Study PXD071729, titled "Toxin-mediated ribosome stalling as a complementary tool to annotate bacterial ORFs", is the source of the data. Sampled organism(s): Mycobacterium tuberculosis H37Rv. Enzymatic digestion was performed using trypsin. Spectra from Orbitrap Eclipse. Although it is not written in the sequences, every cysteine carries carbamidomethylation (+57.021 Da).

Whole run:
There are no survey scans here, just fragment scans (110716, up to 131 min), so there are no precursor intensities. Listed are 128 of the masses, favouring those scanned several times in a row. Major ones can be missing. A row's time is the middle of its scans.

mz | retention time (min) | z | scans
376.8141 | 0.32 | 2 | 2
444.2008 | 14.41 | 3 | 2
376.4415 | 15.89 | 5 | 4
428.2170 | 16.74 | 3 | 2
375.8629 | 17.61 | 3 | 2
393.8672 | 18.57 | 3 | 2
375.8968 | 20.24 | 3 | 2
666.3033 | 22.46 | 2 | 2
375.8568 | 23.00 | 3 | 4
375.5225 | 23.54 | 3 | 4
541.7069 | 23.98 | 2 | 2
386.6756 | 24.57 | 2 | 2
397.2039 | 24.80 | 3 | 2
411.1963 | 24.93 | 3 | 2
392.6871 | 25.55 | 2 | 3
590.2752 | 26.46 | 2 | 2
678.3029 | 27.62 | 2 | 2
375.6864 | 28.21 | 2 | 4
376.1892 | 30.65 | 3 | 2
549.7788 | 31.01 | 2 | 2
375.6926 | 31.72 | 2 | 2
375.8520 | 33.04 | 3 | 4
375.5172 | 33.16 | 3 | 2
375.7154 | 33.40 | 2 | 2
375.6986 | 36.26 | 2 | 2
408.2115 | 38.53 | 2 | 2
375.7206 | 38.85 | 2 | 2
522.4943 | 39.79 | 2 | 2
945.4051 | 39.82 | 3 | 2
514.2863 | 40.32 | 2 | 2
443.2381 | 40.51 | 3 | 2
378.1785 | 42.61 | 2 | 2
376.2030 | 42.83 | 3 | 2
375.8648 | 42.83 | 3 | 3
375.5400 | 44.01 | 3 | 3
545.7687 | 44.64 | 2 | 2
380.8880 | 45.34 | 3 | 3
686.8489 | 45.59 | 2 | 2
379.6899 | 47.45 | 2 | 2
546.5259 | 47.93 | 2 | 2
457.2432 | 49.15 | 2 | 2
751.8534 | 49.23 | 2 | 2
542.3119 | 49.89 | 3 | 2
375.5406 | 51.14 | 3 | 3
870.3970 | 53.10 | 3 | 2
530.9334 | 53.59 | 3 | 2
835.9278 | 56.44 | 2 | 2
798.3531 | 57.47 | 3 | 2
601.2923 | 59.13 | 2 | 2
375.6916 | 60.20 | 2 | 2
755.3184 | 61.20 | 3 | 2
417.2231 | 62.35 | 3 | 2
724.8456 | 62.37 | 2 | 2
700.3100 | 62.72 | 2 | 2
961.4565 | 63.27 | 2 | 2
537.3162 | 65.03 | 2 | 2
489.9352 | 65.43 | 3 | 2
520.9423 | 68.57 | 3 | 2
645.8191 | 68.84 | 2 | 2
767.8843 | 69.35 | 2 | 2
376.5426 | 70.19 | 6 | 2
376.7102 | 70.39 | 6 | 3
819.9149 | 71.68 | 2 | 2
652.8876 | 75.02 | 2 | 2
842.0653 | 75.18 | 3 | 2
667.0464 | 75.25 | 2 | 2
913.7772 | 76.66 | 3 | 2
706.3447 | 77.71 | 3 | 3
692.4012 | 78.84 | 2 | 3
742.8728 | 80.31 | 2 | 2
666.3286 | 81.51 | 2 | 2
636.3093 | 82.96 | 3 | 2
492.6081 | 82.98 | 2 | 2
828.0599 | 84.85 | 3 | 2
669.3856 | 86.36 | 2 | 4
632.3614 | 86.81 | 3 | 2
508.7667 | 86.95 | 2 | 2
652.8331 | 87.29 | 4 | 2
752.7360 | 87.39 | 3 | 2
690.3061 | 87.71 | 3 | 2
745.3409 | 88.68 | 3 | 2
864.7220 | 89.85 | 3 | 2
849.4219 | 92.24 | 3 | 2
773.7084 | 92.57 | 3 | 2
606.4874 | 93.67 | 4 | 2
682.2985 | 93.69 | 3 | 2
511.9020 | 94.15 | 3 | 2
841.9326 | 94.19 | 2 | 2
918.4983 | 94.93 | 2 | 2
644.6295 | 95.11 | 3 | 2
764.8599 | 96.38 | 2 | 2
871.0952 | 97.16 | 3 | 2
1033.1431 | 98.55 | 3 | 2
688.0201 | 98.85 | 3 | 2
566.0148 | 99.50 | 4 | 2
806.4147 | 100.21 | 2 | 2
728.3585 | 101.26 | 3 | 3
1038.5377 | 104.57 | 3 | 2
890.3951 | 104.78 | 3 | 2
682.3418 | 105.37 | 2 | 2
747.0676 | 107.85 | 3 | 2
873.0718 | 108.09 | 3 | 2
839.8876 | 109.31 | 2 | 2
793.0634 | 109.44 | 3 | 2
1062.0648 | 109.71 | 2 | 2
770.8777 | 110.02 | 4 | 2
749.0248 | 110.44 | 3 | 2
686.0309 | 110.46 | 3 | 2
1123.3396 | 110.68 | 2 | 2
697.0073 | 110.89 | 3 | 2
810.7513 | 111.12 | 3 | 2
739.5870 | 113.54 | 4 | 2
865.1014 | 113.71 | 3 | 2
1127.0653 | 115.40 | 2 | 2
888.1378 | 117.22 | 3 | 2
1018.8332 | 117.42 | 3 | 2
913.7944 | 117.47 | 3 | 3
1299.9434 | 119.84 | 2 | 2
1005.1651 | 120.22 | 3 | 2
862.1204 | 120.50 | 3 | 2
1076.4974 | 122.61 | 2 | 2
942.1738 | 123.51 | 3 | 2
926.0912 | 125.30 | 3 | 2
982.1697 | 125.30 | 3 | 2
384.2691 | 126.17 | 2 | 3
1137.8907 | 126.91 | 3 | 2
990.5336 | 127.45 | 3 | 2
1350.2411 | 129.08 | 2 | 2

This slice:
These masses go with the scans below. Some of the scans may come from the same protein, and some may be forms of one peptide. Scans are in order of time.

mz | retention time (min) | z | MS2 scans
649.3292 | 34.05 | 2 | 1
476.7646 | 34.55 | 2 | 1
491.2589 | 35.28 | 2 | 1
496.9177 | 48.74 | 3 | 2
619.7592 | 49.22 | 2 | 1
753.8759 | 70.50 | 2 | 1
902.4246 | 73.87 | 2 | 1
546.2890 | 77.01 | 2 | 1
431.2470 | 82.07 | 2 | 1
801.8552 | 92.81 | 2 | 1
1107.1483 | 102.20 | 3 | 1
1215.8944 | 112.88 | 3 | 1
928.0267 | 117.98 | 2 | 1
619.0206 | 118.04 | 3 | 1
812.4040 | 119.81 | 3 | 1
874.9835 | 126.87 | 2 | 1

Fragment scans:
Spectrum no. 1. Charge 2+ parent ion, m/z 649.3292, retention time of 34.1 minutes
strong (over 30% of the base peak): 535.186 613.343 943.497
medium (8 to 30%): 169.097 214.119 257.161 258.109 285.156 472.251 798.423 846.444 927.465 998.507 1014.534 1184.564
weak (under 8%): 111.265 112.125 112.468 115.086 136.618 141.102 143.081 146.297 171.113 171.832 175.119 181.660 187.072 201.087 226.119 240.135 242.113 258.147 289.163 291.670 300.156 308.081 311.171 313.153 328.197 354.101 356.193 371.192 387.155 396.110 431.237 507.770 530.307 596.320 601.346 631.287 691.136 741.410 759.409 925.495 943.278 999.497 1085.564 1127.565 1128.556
Fragment matches:
- b2, 171.11
- y1, 175.12
- int. GEA, 258.11
- y2, 289.16
- b3, 300.16
- b4, 371.19
- y5-NH3, 596.32
- y5, 613.34
- y6, 741.41
- y7, 798.42
- y8, 927.47
- y9, 998.51
- y11, 1184.56
First choice: IGEAEGQPQVNR - 0.99
Looks chimeric with: AAAAAPSGTAVGAGAR, charge 2, m/z 649.85; its peaks: b2 143.08, b3 214.12, b4 285.16, b5 356.19, y5 431.24, y6 530.31, y7 601.35, y9 759.41, y10 846.44, y11 943.50, y12 1014.53, y13 1085.56

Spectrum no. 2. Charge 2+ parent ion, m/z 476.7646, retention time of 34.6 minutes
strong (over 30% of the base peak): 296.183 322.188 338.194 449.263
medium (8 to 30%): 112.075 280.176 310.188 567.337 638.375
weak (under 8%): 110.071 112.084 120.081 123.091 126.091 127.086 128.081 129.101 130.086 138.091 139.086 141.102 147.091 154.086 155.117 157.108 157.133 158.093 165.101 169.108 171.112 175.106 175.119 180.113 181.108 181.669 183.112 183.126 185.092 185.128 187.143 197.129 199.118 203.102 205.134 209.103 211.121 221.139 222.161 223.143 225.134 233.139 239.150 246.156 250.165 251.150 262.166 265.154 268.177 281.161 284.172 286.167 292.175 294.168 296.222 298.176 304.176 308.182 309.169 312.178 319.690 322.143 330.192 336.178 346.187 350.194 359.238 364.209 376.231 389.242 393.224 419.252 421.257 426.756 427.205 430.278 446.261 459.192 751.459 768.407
Fragment matches:
- Imm-H, 110.07
- y1-H2O, 157.11
- a2, 157.13
- y1-NH3, 158.09
- y1, 175.12
- b2, 185.13
- y2-H2O, 294.17
- y2, 312.18
- y3, 427.21
- y6, 768.41
First choice: IAEVIDHR - 0.90
Looks chimeric with: TTIAHAIAR, charge 2, m/z 477.28; its peaks: b2 203.10, y2 246.16, y3 359.24, y4 430.28, y5 567.34, y6 638.38, y7 751.46

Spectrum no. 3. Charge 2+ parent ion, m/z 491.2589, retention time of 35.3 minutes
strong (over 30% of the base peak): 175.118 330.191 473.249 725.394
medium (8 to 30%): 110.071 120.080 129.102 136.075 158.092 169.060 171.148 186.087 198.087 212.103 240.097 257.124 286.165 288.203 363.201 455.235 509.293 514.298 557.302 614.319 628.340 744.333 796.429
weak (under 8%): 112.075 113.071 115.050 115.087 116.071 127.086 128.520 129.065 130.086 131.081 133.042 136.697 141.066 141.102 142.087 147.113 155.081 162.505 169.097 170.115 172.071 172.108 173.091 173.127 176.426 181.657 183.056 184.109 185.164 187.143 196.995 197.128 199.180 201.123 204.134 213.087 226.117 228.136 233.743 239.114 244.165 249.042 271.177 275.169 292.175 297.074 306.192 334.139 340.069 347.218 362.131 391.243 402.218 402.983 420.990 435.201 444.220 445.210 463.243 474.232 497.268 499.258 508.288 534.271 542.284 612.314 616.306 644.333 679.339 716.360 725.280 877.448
Fragment matches:
- a2, 158.09
- b2-NH3, 169.06
- y1, 175.12
- b2, 186.09
- b3-H2O, 239.11
- b3-NH3, 240.10
- b3, 257.12
- y2-NH3, 271.18
- y2, 288.20
- y6++, 363.20
- y4-NH3, 497.27
- y4, 514.30
- y5, 628.34
- y6, 725.39
- y7, 796.43
First choice: NAAPNPELR - 0.99

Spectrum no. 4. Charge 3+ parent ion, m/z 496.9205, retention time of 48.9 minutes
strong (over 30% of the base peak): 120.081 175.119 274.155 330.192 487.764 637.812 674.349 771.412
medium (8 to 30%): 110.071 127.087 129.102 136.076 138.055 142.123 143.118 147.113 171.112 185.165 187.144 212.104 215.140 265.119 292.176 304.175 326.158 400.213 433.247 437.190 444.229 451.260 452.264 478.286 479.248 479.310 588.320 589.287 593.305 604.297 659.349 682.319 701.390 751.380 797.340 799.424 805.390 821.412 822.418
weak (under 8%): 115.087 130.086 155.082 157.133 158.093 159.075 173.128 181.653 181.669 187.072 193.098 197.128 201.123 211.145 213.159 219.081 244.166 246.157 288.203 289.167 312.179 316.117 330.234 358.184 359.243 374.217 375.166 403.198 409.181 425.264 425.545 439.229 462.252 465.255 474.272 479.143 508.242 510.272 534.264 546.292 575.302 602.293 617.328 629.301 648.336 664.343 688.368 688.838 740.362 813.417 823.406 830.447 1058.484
Fragment matches:
- Imm-F, 120.08
- y1-NH3, 158.09
- y1, 175.12
- a2, 187.14
- b2-H2O, 197.13
- b2, 215.14
- y7++, 403.20
- y11+++, 425.55
- y4, 478.29
- y5-H2O, 575.30
- y10++, 589.29
- y5, 593.31
- y11-NH3++, 629.30
- y11++, 637.81
- int. PSREPD, 682.32
- y7, 805.39
First choice: ITPSREPDDGFVR - 0.98

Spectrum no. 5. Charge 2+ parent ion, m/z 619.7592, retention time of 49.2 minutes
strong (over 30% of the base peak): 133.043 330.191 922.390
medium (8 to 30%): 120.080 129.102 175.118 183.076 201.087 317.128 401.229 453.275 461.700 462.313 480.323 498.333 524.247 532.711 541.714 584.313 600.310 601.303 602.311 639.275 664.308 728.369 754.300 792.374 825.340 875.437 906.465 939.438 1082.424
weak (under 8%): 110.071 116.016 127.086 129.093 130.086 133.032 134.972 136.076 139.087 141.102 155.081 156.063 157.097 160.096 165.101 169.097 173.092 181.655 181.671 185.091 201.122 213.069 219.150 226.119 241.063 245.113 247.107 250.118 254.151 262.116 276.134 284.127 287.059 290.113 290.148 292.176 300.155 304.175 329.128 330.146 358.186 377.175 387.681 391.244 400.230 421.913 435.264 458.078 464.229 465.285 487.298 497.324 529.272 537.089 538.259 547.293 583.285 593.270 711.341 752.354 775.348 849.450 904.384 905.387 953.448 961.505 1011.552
Fragment matches:
- Imm-F, 120.08
- a2, 129.10
- Imm-C(cam), 133.04
- b2-H2O, 139.09
- b2, 157.10
- y1, 175.12
- int. PAD, 284.13
- y2, 290.15
- b3, 317.13
- int. CPA, 329.13
- y3, 377.18
- y8++, 461.70
- y4, 524.25
- y9-H2O++, 532.71
- y9++, 541.71
- y5, 639.28
- y6, 754.30
- y7, 825.34
- y8-H2O, 904.38
- y8, 922.39
- y9, 1082.42
First choice: GVCPADDFSDR - 0.99
Looks chimeric with: EAVFQAEAAM(ox)R, charge 2, m/z 619.80; its peaks: b2 201.09, b3 300.16, y4 464.23, y5 593.27, y6 664.31, y8 939.44

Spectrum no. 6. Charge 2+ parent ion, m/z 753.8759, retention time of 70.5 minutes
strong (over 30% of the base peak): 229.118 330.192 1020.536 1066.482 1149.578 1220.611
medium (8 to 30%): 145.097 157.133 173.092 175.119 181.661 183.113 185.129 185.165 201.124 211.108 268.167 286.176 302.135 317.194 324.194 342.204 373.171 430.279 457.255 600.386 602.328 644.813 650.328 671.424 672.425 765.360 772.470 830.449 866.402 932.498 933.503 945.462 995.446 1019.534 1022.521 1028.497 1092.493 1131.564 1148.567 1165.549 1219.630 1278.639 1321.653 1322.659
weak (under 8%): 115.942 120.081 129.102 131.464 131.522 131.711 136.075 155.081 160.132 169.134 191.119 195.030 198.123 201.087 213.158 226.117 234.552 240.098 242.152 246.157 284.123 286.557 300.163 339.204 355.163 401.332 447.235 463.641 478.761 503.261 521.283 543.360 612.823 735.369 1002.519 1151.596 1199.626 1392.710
Fragment matches:
- Imm-F, 120.08
- y1, 175.12
- a2, 201.12
- b2-H2O, 211.11
- b2, 229.12
- int. AET-H2O, 284.12
- int. AET, 302.14
- b3-H2O, 324.19
- b3, 342.20
- y4, 521.28
- y5, 650.33
- y6, 765.36
- y7, 866.40
- y8, 995.45
- y9, 1066.48
- y10, 1165.55
- y11, 1278.64
First choice: EVLVAETDEQAFR - 0.98
Looks chimeric with: IATAESCTAGLLAAR, charge 2, m/z 752.89; its peaks: b2 185.13, y2 246.16, b3 286.18, y3 317.19, y4 430.28, y5 543.36, y6 600.39, y7 671.42, y8 772.47, y9 932.50, y10 1019.53, y11 1148.57

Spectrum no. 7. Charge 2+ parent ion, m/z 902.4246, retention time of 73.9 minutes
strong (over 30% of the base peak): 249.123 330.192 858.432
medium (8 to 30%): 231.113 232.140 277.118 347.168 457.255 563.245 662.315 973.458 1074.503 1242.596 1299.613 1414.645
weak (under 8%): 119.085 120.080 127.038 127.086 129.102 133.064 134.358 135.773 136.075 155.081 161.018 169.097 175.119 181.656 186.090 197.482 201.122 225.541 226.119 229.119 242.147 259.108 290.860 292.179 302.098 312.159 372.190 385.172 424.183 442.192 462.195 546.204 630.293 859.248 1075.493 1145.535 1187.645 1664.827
Fragment matches:
- Imm-F, 120.08
- int. GP-CO, 127.09
- int. GP, 155.08
- int. PA, 169.10
- y1, 175.12
- int. VT, 201.12
- int. GPA, 226.12
- int. ID, 229.12
- y2, 232.14
- a2, 249.12
- b2-H2O, 259.11
- b2, 277.12
- y3, 347.17
- b3-H2O, 372.19
- int. PATD, 385.17
- y4, 462.20
- y5, 563.25
- y6, 662.32
- y8, 858.43
- y9, 973.46
- y10, 1074.50
- y11, 1145.54
- y12, 1242.60
- y13, 1299.61
- y14, 1414.65
First choice: EFIDGPATDPVVTDDGR - 0.99

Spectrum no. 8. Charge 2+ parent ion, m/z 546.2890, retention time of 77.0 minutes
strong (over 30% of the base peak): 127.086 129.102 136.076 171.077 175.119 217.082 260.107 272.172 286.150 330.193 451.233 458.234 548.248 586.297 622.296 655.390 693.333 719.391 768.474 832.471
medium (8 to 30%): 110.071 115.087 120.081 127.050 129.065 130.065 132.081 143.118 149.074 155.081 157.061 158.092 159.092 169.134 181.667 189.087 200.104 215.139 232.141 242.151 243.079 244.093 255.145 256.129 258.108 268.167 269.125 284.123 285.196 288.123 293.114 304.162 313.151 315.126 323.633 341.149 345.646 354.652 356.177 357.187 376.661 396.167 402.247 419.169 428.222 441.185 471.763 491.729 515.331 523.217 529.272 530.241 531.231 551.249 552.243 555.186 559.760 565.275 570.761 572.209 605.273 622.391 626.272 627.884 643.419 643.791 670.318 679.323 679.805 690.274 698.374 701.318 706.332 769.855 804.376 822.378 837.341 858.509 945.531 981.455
Fragment matches:
- y1-NH3, 158.09
- y1, 175.12
- y2, 232.14
- b2-NH3, 243.08
- b2, 260.11
- y4, 402.25
- y5, 515.33
- y7-CH4SO, 655.39
- y7, 719.39
- y8-CH4SO, 768.47
- y8, 832.47
First choice: MQLGM(ox)IGLGR - 0.90

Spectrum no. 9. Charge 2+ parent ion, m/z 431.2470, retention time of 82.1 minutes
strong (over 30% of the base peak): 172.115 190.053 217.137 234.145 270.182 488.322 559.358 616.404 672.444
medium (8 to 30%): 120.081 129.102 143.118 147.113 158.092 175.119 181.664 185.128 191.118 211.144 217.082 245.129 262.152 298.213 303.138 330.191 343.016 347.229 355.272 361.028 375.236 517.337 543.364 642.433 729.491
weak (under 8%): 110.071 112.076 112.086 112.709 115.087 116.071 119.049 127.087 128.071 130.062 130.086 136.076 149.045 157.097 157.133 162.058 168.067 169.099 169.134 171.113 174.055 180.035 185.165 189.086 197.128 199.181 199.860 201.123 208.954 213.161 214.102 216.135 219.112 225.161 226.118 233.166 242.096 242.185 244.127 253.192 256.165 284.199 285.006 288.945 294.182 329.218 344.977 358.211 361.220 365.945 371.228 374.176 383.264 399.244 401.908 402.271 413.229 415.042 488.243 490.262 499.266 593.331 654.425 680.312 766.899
Fragment matches:
- Imm-R-NH3, 112.09
- y1-NH3, 158.09
- a1, 162.06
- y1, 175.12
- b1, 190.05
- y2, 262.15
- int. IAL, 298.21
- b2, 303.14
- y3-NH3, 358.21
- b3, 374.18
- y3, 375.24
- y4, 488.32
- y5, 559.36
- y6, 672.44
First choice: (ac)-M(ox)IALISR - 0.55 or (ac)-M(ox)AILISR - 0.20
These differ by one swap of neighbours.
Looks chimeric with: MLVGLLSK, charge 2, m/z 430.77; its peaks: y1 147.11, y2 234.15, y3 347.23, y5 517.34, y6 616.40, y7 729.49

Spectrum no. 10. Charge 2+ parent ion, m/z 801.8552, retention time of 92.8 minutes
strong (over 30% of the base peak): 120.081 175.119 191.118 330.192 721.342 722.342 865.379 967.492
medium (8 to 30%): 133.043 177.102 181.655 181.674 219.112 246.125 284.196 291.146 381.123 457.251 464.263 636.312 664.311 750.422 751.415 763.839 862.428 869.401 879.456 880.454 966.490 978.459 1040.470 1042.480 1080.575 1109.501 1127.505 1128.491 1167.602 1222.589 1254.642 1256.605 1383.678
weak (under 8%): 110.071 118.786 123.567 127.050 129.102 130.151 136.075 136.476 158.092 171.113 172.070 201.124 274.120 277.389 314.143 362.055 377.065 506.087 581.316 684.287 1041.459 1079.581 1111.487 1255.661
Fragment matches:
- Imm-F, 120.08
- Imm-C(cam), 133.04
- Imm-Y, 136.08
- y1-NH3, 158.09
- y1, 175.12
- b3, 381.12
- y4, 464.26
- y6, 636.31
- y9, 865.38
- y10, 978.46
- y11, 1109.50
- y12, 1222.59
First choice: GYCLMIGGDGDAFAR - 0.99

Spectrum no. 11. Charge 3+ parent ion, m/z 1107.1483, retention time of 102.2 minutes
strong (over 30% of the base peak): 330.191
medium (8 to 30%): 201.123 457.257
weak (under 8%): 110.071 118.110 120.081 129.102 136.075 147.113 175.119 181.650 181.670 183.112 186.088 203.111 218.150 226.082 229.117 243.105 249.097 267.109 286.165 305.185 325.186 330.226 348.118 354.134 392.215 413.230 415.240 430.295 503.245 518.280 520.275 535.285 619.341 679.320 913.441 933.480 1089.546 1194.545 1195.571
Fragment matches: nothing assigned
First choice: unidentified

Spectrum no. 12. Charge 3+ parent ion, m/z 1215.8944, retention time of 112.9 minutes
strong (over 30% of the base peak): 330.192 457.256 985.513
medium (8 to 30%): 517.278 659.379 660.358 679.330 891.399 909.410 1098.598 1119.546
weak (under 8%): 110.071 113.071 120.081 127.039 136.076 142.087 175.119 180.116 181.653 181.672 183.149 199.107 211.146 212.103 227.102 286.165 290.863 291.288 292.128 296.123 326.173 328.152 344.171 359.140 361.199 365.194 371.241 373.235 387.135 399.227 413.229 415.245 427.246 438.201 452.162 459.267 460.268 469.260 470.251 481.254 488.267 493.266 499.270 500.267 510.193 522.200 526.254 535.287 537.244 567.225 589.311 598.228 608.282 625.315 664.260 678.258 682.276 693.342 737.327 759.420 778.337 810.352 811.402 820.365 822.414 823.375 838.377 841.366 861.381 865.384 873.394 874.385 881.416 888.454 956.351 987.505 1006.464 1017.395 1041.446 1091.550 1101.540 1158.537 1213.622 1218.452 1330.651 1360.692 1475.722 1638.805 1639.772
Fragment matches:
- Imm-H, 110.07
- Imm-F, 120.08
- Imm-Y, 136.08
- y1, 175.12
- int. PL-CO, 183.15
- int. PE-CO, 199.11
- int. PL, 211.15
- int. PN, 212.10
- int. PE, 227.10
- int. YQ, 292.13
- int. DIP, 326.17
- y2-NH3, 344.17
- y2, 361.20
- b3, 365.19
- int. PEC, 387.14
- int. VAEV, 399.23
- int. PNPE, 438.20
- int. CYQ, 452.16
- y3, 460.27
- y8++, 493.27
- int. PEVAE, 526.25
- b5, 537.24
- y4, 589.31
- int. PNPEC, 598.23
- b6, 608.28
- int. PECYQ, 678.26
- b7, 737.33
- y6, 759.42
- b8-H2O, 820.37
- b8, 838.38
- a9, 881.42
- y7, 888.45
- b9-H2O, 891.40
- b9, 909.41
- y8, 985.51
- b10, 1006.46
- a11, 1091.55
- y9, 1098.60
- b11-H2O, 1101.54
- b11, 1119.55
- y18++, 1158.54
- y10, 1213.62
- b13, 1330.65
- y11, 1360.69
- y12, 1475.72
- y13, 1638.81
First choice: VQHGDAETAPLPNPECYQYDFDIPEVAEVWR - 0.99

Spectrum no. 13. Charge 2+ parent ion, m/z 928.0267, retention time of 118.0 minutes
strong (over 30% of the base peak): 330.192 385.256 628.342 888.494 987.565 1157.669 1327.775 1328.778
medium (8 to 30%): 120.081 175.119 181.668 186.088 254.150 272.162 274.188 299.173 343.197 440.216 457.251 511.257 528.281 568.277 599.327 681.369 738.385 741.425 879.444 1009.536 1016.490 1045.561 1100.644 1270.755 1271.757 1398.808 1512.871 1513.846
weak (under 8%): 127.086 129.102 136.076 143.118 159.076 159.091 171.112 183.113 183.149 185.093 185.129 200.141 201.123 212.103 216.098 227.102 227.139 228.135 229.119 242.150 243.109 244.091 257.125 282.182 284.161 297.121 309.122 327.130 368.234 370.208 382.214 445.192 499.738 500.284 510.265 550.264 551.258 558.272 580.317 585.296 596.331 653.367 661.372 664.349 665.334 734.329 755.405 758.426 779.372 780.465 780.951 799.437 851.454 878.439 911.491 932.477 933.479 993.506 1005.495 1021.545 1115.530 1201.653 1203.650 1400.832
Fragment matches:
- Imm-F, 120.08
- int. GL-CO, 143.12
- b2, 159.08
- int. GL, 171.11
- y1, 175.12
- int. AL, 185.13
- int. AN, 186.09
- int. GLG, 228.14
- int. AGL, 242.15
- int. NAG, 243.11
- int. GAD, 244.09
- b3-H2O, 254.15
- int. ANA, 257.13
- b3, 272.16
- int. LAN, 299.17
- b4, 343.20
- y3-NH3, 368.23
- int. ALAN, 370.21
- y3, 385.26
- b5-NH3, 440.22
- y4, 500.28
- b6-H2O, 510.27
- b6-NH3, 511.26
- b6, 528.28
- b7-NH3, 568.28
- b7, 585.30
- y6, 628.34
- b9-NH3, 738.39
- y7, 741.43
- b9, 755.41
- b10-NH3, 851.45
- y8, 888.49
- y9, 987.57
- y10, 1100.64
- y11, 1157.67
- y12, 1270.76
- y12 iso1, 1271.76
- y13, 1327.78
- y13 iso1, 1328.78
- y14, 1398.81
- y15, 1512.87
First choice: SALANAGLGLVFLGADPLR - 0.99

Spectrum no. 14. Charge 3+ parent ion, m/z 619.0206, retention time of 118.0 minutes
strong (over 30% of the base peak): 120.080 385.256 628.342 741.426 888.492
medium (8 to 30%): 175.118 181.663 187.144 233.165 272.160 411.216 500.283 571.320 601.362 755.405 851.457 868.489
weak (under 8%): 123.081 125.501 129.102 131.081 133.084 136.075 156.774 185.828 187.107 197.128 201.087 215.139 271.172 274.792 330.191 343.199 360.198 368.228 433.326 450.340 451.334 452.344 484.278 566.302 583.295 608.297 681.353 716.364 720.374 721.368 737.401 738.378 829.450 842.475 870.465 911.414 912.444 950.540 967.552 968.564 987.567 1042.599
The same neutral mass as scan 13, at another charge and at about the same time. The peaks in common include that scan's b9, y1, y3, y4, y6, y7, y8 and y9.
Fragment matches:
- Imm-F, 120.08
- a2, 131.08
- y1, 175.12
- b3, 272.16
- b4, 343.20
- y3-NH3, 368.23
- y3, 385.26
- y4, 500.28
- y5, 571.32
- y6, 628.34
- b8-NH3, 681.35
- b9-H2O, 737.40
- b9-NH3, 738.38
- y7, 741.43
- b9, 755.41
- b10-NH3, 851.46
- b10, 868.49
- y8, 888.49
- b11, 967.55
- b11 iso1, 968.56
- y9, 987.57
First choice: SALANAGLGLVFLGADPLR - 0.99

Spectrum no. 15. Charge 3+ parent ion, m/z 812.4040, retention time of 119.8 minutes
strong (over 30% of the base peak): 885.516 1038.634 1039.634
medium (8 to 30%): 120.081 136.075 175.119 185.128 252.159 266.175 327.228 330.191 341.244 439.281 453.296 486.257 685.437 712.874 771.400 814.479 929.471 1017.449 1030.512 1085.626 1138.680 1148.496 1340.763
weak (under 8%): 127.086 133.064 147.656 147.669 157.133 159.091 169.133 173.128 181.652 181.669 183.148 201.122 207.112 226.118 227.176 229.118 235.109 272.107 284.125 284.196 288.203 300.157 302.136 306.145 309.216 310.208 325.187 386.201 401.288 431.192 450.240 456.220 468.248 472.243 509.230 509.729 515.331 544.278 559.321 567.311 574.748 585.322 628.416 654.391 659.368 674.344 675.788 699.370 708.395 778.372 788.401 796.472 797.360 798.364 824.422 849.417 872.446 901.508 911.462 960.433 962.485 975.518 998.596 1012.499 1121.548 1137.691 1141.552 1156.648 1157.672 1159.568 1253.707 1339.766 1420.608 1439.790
Fragment matches:
- Imm-Y, 136.08
- y1, 175.12
- y2, 288.20
- int. GIE, 300.16
- y3, 401.29
- b9++, 509.23
- y4, 515.33
- b10++, 574.75
- y5, 628.42
- b12++, 675.79
- y6, 685.44
- y7-H2O, 796.47
- b7, 797.36
- y7, 814.48
- y8, 885.52
- b8, 960.43
- y9, 998.60
- b9, 1017.45
- y10, 1085.63
- b10, 1148.50
First choice: M(ox)VHNGIEYGMMASLAEGLNILR - 0.99
Looks chimeric with: AYAPFADLIWMETGTPDLEAAR, charge 3, m/z 813.40; its peaks: b2 235.11, b3 306.15, y5 559.32, y6 674.34, y7 771.40, b8 849.42, y8 872.45, y9 929.47, y10 1030.51, y11 1159.57

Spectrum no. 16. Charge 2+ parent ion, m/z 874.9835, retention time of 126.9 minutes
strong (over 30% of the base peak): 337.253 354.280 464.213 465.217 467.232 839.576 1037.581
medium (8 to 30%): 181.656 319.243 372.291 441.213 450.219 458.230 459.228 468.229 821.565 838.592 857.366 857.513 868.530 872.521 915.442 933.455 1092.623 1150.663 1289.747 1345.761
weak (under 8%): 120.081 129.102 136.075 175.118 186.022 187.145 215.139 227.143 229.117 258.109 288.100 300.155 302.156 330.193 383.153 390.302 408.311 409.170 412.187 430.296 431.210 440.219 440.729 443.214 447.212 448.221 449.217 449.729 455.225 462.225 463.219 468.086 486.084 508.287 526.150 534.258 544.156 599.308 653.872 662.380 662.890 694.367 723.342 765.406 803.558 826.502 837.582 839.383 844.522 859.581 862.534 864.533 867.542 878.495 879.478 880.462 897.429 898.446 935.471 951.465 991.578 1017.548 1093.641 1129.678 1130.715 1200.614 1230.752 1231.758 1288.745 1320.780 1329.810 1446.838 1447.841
Fragment matches:
- Imm-F, 120.08
- y1, 175.12
- b2, 229.12
- b3, 300.16
- y4, 508.29
- b6, 599.31
- b7-H2O, 694.37
- b9, 880.46
- y9, 1037.58
- y10, 1150.66
- y12, 1320.78
First choice: LDAEGLLPAITFVFSR - 0.90

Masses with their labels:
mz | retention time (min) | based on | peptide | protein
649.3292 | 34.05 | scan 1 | IGEAEGQPQVNR | helY
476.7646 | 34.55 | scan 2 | IAEVIDHR | helY
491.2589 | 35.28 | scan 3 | NAAPNPELR | helY
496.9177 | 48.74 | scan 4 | ITPSREPDDGFVR | helY
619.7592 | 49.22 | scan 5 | GVCPADDFSDR | egtA
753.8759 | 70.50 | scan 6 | EVLVAETDEQAFR | Possible monooxygenase (P95278)
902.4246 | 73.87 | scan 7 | EFIDGPATDPVVTDDGR | helY
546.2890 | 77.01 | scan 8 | MQLGM(ox)IGLGR | gnd2
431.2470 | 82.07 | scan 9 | (ac)-M(ox)IALISR (uncertain) | -
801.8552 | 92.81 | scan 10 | GYCLMIGGDGDAFAR | gnd2
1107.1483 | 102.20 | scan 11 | unlabelled | -
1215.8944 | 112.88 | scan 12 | VQHGDAETAPLPNPECYQYDFDIPEVAEVWR | gnd2
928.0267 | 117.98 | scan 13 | SALANAGLGLVFLGADPLR | egtA
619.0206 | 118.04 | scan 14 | SALANAGLGLVFLGADPLR | egtA
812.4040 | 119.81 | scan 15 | M(ox)VHNGIEYGMMASLAEGLNILR | gnd2
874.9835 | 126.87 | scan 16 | LDAEGLLPAITFVFSR | helY

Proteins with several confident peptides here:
- Scans 1, 2, 3, 4, 7 and 16: 6 peptides of Probable helicase HelY (helY, P9WMR1). These scans cover residues 213-224, 267-282, 308-315, 719-735, 818-830 and 878-886 of its 906 residues.
- Scans 5, 13 and 14: 2 peptides of Glutamate--cysteine ligase EgtA (egtA, P9WPK7). These scans cover residues 119-137 and 404-414 of its 432 residues.
- Scans 8, 10, 12 and 15: 4 peptides of Probable 6-phosphogluconate dehydrogenase,decarboxylating Gnd2 (gnd2, O06574). These scans cover residues 1-10, 131-145, 191-212 and 220-250 of its 340 residues.